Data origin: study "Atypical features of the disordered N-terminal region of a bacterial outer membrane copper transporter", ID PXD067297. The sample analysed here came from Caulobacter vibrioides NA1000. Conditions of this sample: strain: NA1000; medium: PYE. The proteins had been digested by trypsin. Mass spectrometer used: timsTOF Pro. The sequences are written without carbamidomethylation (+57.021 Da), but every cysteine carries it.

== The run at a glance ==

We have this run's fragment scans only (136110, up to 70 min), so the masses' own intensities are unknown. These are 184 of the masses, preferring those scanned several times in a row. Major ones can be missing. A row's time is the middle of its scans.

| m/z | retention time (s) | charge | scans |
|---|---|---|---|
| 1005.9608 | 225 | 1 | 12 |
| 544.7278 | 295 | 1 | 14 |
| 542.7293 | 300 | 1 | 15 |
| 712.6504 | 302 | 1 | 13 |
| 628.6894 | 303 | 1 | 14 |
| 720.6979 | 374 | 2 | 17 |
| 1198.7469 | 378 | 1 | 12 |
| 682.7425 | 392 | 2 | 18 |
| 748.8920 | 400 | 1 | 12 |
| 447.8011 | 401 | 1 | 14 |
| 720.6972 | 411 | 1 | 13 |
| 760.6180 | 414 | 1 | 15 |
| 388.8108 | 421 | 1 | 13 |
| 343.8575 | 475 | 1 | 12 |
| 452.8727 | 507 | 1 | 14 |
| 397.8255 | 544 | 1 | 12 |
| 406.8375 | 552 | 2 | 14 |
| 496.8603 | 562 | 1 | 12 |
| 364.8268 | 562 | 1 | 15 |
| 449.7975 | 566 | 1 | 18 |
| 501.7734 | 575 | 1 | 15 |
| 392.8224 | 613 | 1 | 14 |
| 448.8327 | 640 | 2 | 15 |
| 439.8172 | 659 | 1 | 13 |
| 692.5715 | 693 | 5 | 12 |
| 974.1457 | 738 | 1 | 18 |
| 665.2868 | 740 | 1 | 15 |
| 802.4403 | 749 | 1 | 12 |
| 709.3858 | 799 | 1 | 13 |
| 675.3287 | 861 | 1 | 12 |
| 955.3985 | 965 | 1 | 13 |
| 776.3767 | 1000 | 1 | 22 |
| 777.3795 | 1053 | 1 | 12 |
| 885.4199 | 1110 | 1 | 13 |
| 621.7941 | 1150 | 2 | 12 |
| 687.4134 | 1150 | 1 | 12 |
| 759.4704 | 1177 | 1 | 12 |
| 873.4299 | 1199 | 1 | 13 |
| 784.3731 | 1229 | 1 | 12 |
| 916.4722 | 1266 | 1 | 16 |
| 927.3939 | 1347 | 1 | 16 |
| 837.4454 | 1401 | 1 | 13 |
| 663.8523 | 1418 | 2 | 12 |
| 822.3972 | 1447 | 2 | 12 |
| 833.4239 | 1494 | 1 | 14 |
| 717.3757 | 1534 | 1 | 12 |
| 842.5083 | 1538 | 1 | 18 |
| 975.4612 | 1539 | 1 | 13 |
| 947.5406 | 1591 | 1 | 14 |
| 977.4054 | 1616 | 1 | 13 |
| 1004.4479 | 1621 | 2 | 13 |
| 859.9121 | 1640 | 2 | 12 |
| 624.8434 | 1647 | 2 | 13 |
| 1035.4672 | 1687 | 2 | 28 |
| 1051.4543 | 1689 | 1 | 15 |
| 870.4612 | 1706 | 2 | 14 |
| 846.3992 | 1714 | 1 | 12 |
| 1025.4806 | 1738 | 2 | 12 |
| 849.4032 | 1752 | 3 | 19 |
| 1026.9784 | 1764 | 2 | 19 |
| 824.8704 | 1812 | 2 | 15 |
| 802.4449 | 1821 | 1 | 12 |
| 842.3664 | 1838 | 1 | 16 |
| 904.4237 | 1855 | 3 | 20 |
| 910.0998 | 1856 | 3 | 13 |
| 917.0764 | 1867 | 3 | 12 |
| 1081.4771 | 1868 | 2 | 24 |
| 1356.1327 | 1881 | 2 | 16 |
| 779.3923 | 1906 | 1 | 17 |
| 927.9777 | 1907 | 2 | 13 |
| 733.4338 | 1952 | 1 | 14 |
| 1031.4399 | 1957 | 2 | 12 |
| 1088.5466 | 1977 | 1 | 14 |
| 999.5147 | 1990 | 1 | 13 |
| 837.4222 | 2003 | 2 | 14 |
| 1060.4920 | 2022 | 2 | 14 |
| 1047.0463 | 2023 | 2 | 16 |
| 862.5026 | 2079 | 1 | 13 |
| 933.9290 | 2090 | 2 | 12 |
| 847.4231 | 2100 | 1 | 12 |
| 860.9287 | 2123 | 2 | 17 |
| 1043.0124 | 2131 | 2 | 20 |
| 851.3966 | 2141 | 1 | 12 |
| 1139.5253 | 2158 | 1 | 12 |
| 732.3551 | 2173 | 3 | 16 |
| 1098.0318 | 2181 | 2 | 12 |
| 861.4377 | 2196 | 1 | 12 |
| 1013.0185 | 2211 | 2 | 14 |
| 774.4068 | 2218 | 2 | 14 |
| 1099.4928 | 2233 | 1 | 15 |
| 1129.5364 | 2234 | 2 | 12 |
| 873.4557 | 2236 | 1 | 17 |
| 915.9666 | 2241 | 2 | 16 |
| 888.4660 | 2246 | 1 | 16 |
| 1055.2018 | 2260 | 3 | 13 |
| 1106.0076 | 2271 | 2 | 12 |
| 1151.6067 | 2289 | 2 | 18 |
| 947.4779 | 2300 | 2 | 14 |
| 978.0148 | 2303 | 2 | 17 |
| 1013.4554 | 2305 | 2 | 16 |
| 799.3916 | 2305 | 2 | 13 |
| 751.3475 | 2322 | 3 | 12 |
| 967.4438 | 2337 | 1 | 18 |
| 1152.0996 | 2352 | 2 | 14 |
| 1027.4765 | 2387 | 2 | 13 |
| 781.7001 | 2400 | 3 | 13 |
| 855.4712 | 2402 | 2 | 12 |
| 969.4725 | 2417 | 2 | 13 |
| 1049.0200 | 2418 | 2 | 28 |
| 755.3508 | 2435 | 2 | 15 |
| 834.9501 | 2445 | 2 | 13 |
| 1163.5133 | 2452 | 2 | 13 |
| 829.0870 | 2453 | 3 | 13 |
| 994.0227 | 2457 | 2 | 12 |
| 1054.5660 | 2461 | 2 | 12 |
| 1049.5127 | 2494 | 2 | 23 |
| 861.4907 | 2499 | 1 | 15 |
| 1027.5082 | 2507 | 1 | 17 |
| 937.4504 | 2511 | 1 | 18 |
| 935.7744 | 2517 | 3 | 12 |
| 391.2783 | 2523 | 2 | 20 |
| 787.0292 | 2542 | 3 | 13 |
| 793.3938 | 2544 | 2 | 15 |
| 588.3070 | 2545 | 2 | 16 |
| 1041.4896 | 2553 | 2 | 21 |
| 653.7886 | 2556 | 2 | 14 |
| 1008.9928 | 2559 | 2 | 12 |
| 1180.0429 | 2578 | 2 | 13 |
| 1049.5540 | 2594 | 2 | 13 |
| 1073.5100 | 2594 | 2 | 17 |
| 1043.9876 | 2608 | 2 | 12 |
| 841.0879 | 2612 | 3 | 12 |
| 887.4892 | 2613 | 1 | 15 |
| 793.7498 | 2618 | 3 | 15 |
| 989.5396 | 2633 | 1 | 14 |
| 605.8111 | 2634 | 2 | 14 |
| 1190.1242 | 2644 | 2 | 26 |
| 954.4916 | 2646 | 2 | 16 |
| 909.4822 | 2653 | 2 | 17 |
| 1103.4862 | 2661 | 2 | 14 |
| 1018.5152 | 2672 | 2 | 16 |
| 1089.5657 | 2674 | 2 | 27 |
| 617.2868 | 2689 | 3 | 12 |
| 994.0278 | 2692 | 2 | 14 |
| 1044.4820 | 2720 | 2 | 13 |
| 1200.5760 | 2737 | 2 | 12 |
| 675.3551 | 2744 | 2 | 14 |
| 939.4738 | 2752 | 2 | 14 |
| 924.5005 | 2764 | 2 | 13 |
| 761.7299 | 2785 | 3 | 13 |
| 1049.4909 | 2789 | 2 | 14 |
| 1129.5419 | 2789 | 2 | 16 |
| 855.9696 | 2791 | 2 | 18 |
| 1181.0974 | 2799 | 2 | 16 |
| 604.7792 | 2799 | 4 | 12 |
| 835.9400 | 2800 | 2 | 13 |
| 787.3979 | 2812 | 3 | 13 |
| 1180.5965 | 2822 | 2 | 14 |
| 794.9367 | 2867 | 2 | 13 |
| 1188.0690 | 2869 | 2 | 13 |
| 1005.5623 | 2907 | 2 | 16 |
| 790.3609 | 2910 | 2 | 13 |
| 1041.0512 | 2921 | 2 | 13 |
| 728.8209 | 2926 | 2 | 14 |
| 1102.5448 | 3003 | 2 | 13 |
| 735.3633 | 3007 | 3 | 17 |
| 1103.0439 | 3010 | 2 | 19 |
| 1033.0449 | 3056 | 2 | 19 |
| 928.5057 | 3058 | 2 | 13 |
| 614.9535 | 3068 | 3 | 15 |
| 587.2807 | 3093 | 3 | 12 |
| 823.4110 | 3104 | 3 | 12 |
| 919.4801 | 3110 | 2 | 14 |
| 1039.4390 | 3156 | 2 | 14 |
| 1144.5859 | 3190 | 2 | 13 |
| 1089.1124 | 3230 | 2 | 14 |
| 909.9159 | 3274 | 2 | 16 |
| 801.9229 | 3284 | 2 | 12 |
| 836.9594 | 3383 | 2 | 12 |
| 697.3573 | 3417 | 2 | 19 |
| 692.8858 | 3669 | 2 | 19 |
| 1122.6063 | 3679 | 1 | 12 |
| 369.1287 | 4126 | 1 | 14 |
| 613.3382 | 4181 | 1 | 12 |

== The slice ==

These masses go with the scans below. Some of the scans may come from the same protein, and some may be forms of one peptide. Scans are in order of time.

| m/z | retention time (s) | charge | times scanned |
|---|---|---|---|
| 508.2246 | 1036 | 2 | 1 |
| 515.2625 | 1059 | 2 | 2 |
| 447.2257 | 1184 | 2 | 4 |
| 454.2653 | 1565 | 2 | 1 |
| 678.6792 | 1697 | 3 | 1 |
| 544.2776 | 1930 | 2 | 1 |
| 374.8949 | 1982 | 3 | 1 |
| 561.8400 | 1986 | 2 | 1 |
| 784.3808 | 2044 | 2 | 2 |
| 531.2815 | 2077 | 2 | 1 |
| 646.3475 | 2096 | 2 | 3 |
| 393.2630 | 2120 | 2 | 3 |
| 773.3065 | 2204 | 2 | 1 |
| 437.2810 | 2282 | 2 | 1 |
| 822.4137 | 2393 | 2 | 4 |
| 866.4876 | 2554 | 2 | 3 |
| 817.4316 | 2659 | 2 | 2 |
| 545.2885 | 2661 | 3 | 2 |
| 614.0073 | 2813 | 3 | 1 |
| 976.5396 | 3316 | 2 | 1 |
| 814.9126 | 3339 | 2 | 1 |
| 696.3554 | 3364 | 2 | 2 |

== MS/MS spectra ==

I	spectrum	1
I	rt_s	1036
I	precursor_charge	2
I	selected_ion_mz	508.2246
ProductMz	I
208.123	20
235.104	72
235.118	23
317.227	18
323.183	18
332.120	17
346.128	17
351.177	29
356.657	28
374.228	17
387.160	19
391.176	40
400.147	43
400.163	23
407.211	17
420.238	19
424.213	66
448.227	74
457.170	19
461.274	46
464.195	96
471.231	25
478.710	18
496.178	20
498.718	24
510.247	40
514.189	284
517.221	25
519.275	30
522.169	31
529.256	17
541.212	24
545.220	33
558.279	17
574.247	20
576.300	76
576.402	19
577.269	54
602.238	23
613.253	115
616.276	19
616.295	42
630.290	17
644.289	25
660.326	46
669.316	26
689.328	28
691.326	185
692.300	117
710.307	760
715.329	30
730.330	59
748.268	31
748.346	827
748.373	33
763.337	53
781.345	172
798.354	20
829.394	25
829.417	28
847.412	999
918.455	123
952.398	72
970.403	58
Peak identities:
b2 235.104
internal-VGGH 351.177
y8++ 391.176
y3 400.147
internal-PVGGH 448.227
y4 457.170
y5-H2O 496.178
y5 514.189
internal-PVGGHE 577.269
y6 613.253
y7-H2O 692.300
y7 710.307
y8-H2O 763.337
y8 781.345
Possible identities:
* AYAPVGGHED (confidence 0.99)
Protein: Bifunctional protein PutA (putA, A0A0H3C5Q1)

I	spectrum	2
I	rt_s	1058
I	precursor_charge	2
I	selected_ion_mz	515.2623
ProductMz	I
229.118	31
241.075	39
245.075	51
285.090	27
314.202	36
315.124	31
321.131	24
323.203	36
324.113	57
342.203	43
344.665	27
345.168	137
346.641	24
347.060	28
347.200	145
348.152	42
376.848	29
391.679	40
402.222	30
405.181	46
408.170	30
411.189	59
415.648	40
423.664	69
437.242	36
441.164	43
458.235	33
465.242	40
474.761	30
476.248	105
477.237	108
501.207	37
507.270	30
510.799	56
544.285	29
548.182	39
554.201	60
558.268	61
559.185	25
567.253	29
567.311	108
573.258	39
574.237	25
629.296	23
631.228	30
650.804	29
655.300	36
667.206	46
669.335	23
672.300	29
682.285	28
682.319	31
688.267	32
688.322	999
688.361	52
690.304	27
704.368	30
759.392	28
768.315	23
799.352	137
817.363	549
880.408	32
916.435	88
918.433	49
Peak identities:
internal-VE 229.118
internal-DE 245.075
a3 314.202
b3 342.203
y6++ 344.665
y3 347.200
y4-H2O 458.235
y4 476.248
y5-H2O 573.258
y5-NH3 574.237
y6 688.322
y7-H2O 799.352
y7 817.363
y8 916.435
Possible identities:
* IVEPDETAR (confidence 0.99)
Protein: Bifunctional protein PutA (putA, A0A0H3C5Q1)

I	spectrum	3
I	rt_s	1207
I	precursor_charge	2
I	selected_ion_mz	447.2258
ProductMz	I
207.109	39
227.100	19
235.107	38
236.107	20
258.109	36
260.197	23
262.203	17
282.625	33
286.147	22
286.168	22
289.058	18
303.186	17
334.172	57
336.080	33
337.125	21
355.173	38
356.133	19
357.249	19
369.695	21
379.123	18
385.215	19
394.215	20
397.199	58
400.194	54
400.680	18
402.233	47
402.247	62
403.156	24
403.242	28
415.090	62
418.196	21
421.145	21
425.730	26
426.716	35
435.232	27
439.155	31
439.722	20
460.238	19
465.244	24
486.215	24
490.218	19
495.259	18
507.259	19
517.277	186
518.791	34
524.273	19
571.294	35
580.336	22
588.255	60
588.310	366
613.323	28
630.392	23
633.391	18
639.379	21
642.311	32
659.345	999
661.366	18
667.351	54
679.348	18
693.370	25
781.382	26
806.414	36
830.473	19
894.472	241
Peak identities:
a2 207.109
b2 235.107
internal-AAD 258.109
y2-NH3 286.147
y3-NH3 385.215
y3 402.247
y4 517.277
y5 588.310
y6 659.345
y7 806.414
Possible identities:
* SFAADVQR (confidence 0.99)
Protein: Bifunctional protein PutA (putA, A0A0H3C5Q1)

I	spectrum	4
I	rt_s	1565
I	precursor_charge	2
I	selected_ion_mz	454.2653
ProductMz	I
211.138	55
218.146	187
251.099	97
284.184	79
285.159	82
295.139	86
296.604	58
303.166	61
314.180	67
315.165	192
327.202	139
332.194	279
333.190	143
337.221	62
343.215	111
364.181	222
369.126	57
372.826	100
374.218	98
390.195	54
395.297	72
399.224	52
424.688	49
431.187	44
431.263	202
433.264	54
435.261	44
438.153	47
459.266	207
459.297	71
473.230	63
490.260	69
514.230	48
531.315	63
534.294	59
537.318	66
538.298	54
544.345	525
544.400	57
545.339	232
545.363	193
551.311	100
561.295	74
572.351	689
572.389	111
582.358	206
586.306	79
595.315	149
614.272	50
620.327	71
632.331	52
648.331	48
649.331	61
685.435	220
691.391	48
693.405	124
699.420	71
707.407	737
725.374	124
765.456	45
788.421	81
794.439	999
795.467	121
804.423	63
Peak identities:
y2 218.146
y3-H2O 314.180
y3-NH3 315.165
internal-LVN 327.202
y3 332.194
b3 364.181
y4 431.263
b4-H2O 459.266
y5 544.345
y6 707.407
y7 794.439
Possible identities:
* LSYLVNAK (confidence 0.99)
Protein: Bifunctional protein PutA (putA, A0A0H3C5Q1)

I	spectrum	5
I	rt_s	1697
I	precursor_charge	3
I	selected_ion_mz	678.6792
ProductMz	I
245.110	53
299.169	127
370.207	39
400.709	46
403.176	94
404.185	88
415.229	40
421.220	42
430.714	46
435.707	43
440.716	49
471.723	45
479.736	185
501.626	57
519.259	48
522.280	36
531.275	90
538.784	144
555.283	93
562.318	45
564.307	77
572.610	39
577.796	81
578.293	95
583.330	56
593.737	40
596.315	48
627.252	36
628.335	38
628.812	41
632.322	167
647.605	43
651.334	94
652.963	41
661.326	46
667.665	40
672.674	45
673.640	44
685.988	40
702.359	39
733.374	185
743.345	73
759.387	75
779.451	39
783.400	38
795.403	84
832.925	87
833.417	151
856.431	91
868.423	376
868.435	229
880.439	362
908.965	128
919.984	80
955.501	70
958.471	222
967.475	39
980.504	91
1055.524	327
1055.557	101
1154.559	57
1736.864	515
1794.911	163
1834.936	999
Peak identities:
b3 299.169
b4 370.207
y4 403.176
y8++ 440.716
b9++ 479.736
b10-H2O++ 519.259
y5 531.275
y10++ 538.784
b11++ 577.796
b11++ isotope 578.293
b6 583.330
y6 632.322
b12++ 651.334
parent-H2O+++ 672.674
y7 733.374
b8 795.403
y15++ 832.925
b16-NH3++ 856.431
y16++ 868.435
y8 880.439
y17-H2O++ 908.965
b9 958.471
b10 1055.524
y17 1834.936
Possible identities:
* AQVAGRPDYPVFTTKPATD (confidence 0.99)
Protein: Bifunctional protein PutA (putA, A0A0H3C5Q1)

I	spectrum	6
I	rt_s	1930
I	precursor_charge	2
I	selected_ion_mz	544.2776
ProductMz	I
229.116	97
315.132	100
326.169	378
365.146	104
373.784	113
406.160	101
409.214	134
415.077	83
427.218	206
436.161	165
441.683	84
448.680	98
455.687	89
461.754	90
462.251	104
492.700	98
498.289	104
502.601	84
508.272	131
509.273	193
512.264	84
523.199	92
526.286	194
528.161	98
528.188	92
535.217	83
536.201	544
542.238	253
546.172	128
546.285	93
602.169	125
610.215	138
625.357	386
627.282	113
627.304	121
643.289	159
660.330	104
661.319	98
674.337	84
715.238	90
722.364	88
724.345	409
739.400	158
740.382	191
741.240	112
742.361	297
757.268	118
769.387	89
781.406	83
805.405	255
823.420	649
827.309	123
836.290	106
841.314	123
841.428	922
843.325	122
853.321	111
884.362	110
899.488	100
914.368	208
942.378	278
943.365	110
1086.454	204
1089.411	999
Peak identities:
y2-H2O 229.116
internal-DPI 326.169
internal-TDPI 427.218
b5 512.264
internal-PIDTV 526.286
b6 625.357
b7-H2O 722.364
b7 740.382
b8-H2O 823.420
b8 841.428
Possible identities:
* VVTDPIDTVE (confidence 0.55)
* anything else (confidence 0.45)
Protein: Bifunctional protein PutA (putA, A0A0H3C5Q1), if the peptide is right

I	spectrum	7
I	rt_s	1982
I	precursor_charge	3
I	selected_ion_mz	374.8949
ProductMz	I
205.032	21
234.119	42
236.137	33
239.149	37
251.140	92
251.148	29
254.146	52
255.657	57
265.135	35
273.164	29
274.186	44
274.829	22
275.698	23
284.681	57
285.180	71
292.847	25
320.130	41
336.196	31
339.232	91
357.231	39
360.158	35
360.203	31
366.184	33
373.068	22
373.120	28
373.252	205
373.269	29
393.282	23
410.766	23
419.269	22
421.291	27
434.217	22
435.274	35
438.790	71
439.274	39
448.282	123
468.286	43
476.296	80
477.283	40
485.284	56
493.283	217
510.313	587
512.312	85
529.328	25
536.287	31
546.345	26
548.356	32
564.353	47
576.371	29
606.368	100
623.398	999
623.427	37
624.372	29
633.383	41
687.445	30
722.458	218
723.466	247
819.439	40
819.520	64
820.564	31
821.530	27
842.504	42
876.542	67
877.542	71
Peak identities:
internal-LH 251.148
y4++ 255.657
y2 274.186
y3 373.252
y4-NH3 493.283
y4 510.313
y9++ 512.312
y5-NH3 606.368
y5 623.398
y6 722.458
y7 819.520
y8 876.542
y8 isotope 877.542
Possible identities:
* VFGPVLHVVR (confidence 0.99)
Protein: Bifunctional protein PutA (putA, A0A0H3C5Q1)

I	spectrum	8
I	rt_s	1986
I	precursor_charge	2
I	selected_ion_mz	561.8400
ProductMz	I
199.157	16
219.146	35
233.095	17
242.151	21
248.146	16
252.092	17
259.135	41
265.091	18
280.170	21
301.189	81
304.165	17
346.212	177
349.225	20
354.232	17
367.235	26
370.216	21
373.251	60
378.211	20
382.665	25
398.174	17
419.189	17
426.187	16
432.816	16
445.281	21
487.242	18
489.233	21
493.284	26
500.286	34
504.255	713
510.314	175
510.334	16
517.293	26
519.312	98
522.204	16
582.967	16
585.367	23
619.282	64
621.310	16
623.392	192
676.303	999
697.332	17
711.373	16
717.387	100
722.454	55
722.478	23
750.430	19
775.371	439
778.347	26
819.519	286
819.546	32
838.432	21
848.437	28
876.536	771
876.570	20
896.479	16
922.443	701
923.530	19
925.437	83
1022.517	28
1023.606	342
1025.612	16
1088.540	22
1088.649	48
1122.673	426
The same neutral mass as scan 7, in a different charge state and at about the same time. Recurring here: that scan's y3, y4, y5, y7 and y8.
Peak identities:
a2 219.146
b3 304.165
internal-GPVL 367.235
y3 373.251
y4-NH3 493.284
b5 500.286
y4 510.314
y5 623.392
b7 750.430
y7 819.519
y8 876.536
y9 1023.606
parent 1122.673
Possible identities:
* VFGPVLHVVR (confidence 0.99)
Protein: Bifunctional protein PutA (putA, A0A0H3C5Q1)

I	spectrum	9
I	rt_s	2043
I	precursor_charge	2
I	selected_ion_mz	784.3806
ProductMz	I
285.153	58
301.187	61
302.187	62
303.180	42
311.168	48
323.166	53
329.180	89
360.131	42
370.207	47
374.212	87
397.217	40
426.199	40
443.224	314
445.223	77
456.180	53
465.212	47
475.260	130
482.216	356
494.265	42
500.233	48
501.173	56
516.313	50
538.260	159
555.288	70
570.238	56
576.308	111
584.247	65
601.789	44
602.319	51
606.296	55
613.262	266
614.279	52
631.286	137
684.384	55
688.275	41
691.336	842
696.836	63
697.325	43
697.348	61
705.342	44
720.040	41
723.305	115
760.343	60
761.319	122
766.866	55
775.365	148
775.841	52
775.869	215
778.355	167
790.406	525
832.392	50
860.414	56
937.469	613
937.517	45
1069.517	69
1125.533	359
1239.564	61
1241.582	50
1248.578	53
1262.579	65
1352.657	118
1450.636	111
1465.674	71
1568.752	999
Peak identities:
internal-GLN 285.153
a4 301.187
y2 303.180
b4-H2O 311.168
b4 329.180
y3 374.212
b5-NH3 426.199
b5 443.224
y4 475.260
y5 576.308
b7 631.286
y6 691.336
y13-NH3++ 696.836
y13++ 705.342
b8-H2O 760.343
b8-NH3 761.319
parent-H2O++ 775.365
parent-NH3++ 775.869
b8 778.355
y7 790.406
y8 937.469
y10 1125.533
y11 1239.564
y12 1352.657
Possible identities:
* TGGLNGMFVDTTAQR (confidence 0.99)
Protein: Bifunctional protein PutA (putA, A0A0H3C5Q1)

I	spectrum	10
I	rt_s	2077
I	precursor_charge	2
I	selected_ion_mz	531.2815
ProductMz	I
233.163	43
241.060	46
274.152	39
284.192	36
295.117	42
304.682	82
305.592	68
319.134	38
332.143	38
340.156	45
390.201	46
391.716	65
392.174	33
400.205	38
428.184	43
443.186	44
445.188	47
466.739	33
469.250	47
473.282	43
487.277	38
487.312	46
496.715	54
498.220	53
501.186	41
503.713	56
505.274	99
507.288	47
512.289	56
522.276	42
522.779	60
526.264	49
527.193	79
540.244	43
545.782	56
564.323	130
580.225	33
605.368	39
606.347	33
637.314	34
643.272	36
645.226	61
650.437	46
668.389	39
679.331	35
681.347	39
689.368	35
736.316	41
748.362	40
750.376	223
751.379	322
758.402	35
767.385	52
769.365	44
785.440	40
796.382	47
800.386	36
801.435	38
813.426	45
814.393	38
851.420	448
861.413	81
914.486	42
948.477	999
Peak identities:
y4-NH3++ 274.152
a3 284.192
internal-FLE 390.201
parent-H2O++ 522.276
parent-NH3++ 522.779
y4 564.323
y5 679.331
y6 750.376
b7 758.402
y7 851.420
y8 948.477
Possible identities:
* IPTADFLER (confidence 0.98)
Protein: Bifunctional protein PutA (putA, A0A0H3C5Q1)

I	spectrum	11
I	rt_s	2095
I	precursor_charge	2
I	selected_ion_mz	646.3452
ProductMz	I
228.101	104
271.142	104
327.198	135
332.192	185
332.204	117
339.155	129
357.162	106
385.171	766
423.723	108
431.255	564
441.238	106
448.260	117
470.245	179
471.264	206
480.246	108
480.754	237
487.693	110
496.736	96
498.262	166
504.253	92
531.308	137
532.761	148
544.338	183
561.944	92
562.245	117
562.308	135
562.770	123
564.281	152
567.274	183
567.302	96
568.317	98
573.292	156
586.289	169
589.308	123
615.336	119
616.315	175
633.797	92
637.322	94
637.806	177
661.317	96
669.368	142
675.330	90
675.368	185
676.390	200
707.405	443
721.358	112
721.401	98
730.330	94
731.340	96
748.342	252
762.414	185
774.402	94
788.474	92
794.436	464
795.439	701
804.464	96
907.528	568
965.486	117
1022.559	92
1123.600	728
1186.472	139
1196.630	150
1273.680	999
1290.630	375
Compared with scan 4, this peptide measures about 384.16 Da heavier. The peaks in common include scan 4's y3, y4, y5, y6 and y7. Moved by the same mass: scan 4's b3 to 748.342 (b7 here).
Peak identities:
y3 332.192
b4 385.171
y4 431.255
b5-H2O 480.246
b5 498.262
y5 544.338
y10++ 562.308
b6-H2O 567.274
y11-NH3++ 589.308
y6 707.405
b7-H2O 730.330
b7 748.342
y7 794.436
y8 907.528
y9 1022.559
y10 1123.600
Possible identities:
* PATDLSYLVNAK (confidence 0.99)
Protein: Bifunctional protein PutA (putA, A0A0H3C5Q1)

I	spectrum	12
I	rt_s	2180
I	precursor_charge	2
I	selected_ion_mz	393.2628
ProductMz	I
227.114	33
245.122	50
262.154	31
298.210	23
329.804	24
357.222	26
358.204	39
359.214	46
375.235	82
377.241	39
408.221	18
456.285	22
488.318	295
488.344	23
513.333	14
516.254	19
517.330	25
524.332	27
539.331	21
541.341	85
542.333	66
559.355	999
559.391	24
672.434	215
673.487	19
Peak identities:
y2-NH3 245.122
y2 262.154
b3 298.210
y3-H2O 357.222
y3-NH3 358.204
y3 375.235
y4 488.318
y5-H2O 541.341
y5-NH3 542.333
y5 559.355
y6 672.434
Possible identities:
* LIALLSR (confidence 0.50)
* LIAILSR (confidence 0.50)
These differ only by I and L, which have the same mass.
Protein: Bifunctional protein PutA (putA, A0A0H3C5Q1)

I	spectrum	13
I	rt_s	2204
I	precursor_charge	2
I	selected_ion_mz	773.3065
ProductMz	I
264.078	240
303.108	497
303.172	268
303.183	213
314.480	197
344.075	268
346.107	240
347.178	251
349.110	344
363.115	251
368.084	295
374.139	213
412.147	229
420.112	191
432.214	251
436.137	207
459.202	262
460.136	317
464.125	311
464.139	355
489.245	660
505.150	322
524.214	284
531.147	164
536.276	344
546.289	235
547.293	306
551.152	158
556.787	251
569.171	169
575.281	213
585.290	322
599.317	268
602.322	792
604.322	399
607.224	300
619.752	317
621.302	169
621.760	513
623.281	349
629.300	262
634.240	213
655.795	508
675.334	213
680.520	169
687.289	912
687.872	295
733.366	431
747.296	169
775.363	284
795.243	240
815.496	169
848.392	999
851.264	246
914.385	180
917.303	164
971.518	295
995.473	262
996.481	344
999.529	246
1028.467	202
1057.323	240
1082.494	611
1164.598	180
Peak identities:
y3 303.183
y4 432.214
b4 464.125
y5 489.245
b5 551.152
y6-NH3 585.290
y6 602.322
y11++ 621.760
y12++ 687.289
y7 733.366
b7-H2O 795.243
y8 848.392
y9 995.473
y10 1082.494
Possible identities:
* GDMCSFDMLGEGAR (confidence 0.99)
Protein: Bifunctional protein PutA (putA, A0A0H3C5Q1)

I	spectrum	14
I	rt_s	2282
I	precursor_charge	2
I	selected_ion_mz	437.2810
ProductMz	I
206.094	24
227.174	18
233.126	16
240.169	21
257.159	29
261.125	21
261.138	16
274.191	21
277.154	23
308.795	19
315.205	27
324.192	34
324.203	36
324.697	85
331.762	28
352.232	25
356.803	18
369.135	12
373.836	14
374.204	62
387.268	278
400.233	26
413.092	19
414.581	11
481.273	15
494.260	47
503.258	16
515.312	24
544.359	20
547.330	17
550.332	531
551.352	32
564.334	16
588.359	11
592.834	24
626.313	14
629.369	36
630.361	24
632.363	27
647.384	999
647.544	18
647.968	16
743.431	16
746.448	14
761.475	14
Peak identities:
b2 227.174
y2-NH3 257.159
internal-YL 277.154
y5++ 324.192
internal-LPY 374.204
y3 387.268
y4 550.332
y5-NH3 630.361
y5 647.384
y6-NH3 743.431
Possible identities:
* LLPYLVR (confidence 0.98)
Protein: Bifunctional protein PutA (putA, A0A0H3C5Q1)

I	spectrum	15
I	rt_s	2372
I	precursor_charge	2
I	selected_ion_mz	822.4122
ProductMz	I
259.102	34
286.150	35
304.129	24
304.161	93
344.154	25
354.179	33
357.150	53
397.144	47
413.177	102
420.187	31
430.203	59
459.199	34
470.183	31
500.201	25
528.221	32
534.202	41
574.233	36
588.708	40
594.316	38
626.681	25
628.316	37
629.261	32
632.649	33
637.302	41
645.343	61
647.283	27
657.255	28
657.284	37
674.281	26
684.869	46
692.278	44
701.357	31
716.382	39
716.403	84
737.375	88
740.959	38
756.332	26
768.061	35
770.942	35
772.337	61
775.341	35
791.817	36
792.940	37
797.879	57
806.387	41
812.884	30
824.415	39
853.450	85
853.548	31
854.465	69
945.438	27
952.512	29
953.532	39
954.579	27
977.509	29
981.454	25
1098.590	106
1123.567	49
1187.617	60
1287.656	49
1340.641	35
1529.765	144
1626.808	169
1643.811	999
Peak identities:
y2-H2O 286.150
y2 304.161
b4 357.150
b7-H2O 674.281
y12++ 701.357
y6 716.403
y7 853.450
y8 952.512
b10-H2O 981.454
y11 1287.656
b13 1340.641
y14 1529.765
parent 1643.811
Possible identities:
* NGANTSFVHALLDER (confidence 0.99)
Protein: Bifunctional protein PutA (putA, A0A0H3C5Q1)

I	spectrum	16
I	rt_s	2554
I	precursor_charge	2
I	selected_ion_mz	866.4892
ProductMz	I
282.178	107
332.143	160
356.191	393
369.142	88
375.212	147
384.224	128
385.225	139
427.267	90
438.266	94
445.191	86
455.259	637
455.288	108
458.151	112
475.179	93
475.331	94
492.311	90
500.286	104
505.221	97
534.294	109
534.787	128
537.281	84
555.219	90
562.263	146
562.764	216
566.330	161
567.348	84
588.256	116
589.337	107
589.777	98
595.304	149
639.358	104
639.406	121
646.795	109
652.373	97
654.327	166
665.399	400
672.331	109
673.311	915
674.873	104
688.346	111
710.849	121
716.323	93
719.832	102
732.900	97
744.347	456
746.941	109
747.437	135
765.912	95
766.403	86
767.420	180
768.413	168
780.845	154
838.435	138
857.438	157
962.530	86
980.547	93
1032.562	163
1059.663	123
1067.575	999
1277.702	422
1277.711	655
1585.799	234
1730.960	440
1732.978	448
Peak identities:
b5 384.224
a6 427.267
b6 455.259
y4 505.221
y10++ 534.294
y12++ 639.358
b8 665.399
y6 673.311
y13++ 674.873
y7 744.347
y16++ 767.420
y8 857.438
b12 1059.663
y10 1067.575
y12 1277.711
Possible identities:
* VVAGGAPLPLIAPANDQ(deam)K (confidence 0.60)
* VVAGGAPLPLIAPAN(deam)DQK (confidence 0.25)
* anything else (confidence 0.15)
The doubt is over which residue is modified.
Protein: Bifunctional protein PutA (putA, A0A0H3C5Q1)

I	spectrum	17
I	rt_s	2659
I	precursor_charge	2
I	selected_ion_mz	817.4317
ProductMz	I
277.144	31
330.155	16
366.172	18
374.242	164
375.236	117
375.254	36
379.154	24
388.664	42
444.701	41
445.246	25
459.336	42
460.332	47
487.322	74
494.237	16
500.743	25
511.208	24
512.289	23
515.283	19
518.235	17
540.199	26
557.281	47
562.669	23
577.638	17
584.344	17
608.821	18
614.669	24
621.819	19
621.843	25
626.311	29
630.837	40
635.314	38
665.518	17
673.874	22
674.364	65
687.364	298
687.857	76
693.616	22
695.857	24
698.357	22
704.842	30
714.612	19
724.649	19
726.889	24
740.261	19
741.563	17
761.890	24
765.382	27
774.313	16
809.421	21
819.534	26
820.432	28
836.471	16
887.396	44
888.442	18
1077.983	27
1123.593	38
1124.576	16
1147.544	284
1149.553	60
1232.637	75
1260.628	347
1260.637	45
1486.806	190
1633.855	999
Peak identities:
b3 374.242
a4 459.336
b4 487.322
b11-H2O++ 621.819
y5 626.311
b12++ 687.364
b7 836.471
b10 1123.593
y10 1147.544
a11 1232.637
y11 1260.628
b11 1260.637
b13 1486.806
parent 1633.855
Possible identities:
* LLFLPHDTADHIIE (confidence 0.99)
Protein: Bifunctional protein PutA (putA, A0A0H3C5Q1)

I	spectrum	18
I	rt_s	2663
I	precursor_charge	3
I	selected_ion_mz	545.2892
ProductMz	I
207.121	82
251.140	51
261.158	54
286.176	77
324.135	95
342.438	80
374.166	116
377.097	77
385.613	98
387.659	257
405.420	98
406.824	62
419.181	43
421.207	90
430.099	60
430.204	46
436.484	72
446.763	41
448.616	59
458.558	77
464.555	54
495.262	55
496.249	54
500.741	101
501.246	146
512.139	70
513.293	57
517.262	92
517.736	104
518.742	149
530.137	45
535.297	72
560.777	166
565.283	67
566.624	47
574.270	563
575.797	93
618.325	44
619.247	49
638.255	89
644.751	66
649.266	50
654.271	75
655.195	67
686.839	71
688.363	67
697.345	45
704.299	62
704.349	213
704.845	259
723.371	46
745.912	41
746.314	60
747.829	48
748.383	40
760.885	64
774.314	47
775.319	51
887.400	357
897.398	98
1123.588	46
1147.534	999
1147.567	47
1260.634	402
Same neutral mass as scan 17, in a different charge state and at about the same time. Shared peaks include that scan's b10, b11 and y10.
Peak identities:
y10++ 574.270
y6 697.345
y12++ 704.349
y12++ isotope 704.845
y13++ 760.885
b10 1123.588
y10 1147.534
b11 1260.634
Possible identities:
* LLFLPHDTADHIIE (confidence 0.70)
* anything else (confidence 0.30)
Protein: Bifunctional protein PutA (putA, A0A0H3C5Q1), if the peptide is right

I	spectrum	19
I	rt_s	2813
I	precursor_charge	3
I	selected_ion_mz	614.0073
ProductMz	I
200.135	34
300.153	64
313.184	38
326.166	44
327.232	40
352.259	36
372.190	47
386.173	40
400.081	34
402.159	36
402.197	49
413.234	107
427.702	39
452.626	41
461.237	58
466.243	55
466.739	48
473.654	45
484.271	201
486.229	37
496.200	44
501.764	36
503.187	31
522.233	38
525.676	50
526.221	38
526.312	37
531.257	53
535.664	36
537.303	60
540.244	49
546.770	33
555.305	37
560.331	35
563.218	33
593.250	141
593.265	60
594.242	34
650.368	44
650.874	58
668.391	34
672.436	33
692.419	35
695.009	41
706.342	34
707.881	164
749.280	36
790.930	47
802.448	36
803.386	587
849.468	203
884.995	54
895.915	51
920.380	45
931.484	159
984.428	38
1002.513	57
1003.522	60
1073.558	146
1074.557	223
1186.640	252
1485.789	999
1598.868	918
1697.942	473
Peak identities:
internal-IAD 300.153
y3-NH3 402.159
y7++ 402.197
y8++ 466.243
y9++ 501.764
y5 593.250
y12++ 650.368
y12++ isotope 650.874
y6 706.342
y13++ 707.881
y15-H2O++ 790.930
y7 803.386
y16++ 849.468
y17++ 884.995
y8 931.484
y9 1002.513
y9 isotope 1003.522
y10 1073.558
y11 1186.640
y14 1485.789
y15 1598.868
y16 1697.942
Possible identities:
* AAVIADLLAAKPLSSEDR (confidence 0.99)
Protein: Bifunctional protein PutA (putA, A0A0H3C5Q1)

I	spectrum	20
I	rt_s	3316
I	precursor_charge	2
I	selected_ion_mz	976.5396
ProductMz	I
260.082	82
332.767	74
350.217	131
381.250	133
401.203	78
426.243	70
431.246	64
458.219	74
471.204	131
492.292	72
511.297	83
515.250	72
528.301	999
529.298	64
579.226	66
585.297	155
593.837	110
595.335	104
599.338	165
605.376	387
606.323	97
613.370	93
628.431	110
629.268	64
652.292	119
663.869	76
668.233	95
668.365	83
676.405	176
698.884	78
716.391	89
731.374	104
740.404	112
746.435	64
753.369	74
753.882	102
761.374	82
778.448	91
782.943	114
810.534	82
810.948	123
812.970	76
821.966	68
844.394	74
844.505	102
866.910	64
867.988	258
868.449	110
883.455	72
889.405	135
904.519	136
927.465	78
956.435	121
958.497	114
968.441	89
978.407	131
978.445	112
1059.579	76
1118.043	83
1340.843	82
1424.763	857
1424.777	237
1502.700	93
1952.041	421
Peak identities:
b3 350.217
internal-APVL 381.250
y4 431.246
y5 528.301
y6 599.338
b6 605.376
b14-H2O++ 668.365
b7 676.405
b17++ 810.948
b9 844.505
b12 1059.579
b15 1424.763
Possible identities:
* VLHALAAPAGGTFFAPVLAE (confidence 0.90)
Protein: Bifunctional protein PutA (putA, A0A0H3C5Q1)

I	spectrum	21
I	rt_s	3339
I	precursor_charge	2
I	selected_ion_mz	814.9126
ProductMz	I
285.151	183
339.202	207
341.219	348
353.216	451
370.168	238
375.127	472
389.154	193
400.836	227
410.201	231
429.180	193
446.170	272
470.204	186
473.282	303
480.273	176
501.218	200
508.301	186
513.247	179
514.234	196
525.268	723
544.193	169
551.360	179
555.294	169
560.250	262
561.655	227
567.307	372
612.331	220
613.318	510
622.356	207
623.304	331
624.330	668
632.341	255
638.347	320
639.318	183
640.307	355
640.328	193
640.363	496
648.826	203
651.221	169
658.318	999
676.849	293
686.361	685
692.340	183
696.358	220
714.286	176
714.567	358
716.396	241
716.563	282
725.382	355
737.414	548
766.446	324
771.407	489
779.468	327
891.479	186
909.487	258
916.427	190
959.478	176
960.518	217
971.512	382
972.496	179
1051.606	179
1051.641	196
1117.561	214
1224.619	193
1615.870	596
Peak identities:
internal-PALA 353.216
b4 375.127
b5 446.170
b7-H2O 640.307
b7 658.318
y7 686.361
b8 771.407
y10 971.512
b13 1224.619
Possible identities:
* GAMDALVLGDPALAVTD (confidence 0.80)
* anything else (confidence 0.20)
Protein: Bifunctional protein PutA (putA, A0A0H3C5Q1), if the peptide is right

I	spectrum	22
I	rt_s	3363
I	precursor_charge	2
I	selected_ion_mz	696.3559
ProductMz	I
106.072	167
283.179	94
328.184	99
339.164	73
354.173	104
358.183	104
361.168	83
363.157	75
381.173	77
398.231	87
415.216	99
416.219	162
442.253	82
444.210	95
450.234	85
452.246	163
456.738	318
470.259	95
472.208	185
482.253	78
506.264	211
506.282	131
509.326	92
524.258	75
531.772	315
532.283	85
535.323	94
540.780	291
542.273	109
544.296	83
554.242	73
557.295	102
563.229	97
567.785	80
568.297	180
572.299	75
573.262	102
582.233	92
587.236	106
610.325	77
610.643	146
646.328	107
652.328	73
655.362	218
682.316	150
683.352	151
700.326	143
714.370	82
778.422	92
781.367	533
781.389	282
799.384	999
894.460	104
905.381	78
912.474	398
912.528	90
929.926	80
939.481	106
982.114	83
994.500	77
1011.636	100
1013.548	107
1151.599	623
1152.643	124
Peak identities:
b3-H2O 339.164
y4 381.173
b4-H2O 452.246
b4 470.259
b6-H2O 682.316
b6 700.326
b7-H2O 781.367
b7 799.384
b8-H2O 894.460
b8 912.474
b9-NH3 994.500
b11-H2O 1151.599
Possible identities:
* EQVIDDVIVSAFG (confidence 0.85)
* anything else (confidence 0.15)
Protein: Bifunctional protein PutA (putA, A0A0H3C5Q1)

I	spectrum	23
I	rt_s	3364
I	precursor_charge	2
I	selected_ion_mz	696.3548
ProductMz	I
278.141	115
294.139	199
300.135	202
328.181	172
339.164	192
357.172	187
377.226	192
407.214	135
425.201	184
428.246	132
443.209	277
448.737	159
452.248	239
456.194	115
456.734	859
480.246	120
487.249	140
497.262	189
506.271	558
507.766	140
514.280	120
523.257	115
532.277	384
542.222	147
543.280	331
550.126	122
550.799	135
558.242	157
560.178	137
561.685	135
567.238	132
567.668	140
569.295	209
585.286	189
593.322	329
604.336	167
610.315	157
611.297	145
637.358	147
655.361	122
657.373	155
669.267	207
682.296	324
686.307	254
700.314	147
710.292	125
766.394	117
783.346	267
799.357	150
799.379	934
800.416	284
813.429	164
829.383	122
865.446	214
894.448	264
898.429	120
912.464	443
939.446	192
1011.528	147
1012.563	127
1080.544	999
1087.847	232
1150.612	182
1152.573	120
The same precursor as scan 22 and at about the same time. Recurring here: that scan's b6, b7 and b8.
Peak identities:
b3-H2O 339.164
b3 357.172
internal-VIDD 443.209
b4-H2O 452.248
y5 480.246
b5 585.286
y6 593.322
b6-H2O 682.296
b6 700.314
b7 799.379
b8-H2O 894.448
b8 912.464
b9 1011.528
b10-H2O 1080.544
b11-NH3 1152.573
Possible identities:
* EQVIDDVIVSAFG (confidence 0.99)
Protein: Bifunctional protein PutA (putA, A0A0H3C5Q1)

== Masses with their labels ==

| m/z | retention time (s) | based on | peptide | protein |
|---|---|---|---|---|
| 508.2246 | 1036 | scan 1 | AYAPVGGHED | putA |
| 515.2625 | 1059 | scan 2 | IVEPDETAR | putA |
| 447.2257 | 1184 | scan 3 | SFAADVQR | putA |
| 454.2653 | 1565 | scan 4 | LSYLVNAK | putA |
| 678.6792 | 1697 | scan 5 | AQVAGRPDYPVFTTKPATD | putA |
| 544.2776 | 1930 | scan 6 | VVTDPIDTVE (uncertain) | putA, if the peptide is right |
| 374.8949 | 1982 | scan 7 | VFGPVLHVVR | putA |
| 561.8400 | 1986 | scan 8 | VFGPVLHVVR | putA |
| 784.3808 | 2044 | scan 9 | TGGLNGMFVDTTAQR | putA |
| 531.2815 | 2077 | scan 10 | IPTADFLER | putA |
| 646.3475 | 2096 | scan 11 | PATDLSYLVNAK | putA |
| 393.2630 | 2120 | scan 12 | LIALLSR (I or L uncertain) | putA |
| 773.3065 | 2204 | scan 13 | GDMCSFDMLGEGAR | putA |
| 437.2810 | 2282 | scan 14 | LLPYLVR | putA |
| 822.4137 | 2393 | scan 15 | NGANTSFVHALLDER | putA |
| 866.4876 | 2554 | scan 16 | VVAGGAPLPLIAPANDQ(deam)K (site uncertain) | putA |
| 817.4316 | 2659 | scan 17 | LLFLPHDTADHIIE | putA |
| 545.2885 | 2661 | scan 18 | LLFLPHDTADHIIE (uncertain) | putA, if the peptide is right |
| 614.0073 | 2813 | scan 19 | AAVIADLLAAKPLSSEDR | putA |
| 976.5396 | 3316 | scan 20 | VLHALAAPAGGTFFAPVLAE | putA |
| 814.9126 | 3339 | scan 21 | GAMDALVLGDPALAVTD (uncertain) | putA, if the peptide is right |
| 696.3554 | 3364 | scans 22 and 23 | EQVIDDVIVSAFG | putA |

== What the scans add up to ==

- Scans 1, 2, 3, 4, 5, 7, 8, 9, 10, 11, 12, 13, 14, 15, 16, 17, 19, 20, 22 and 23: 18 peptides of Bifunctional protein PutA (putA, A0A0H3C5Q1). These scans cover residues 16-33, 128-136, 187-200, 353-379, 441-457, 462-476, 550-567, 620-626, 790-817, 828-841, 887-915, 917-926 and 956-963 of its 1029 residues. Scans 6, 18 and 21 may belong here too.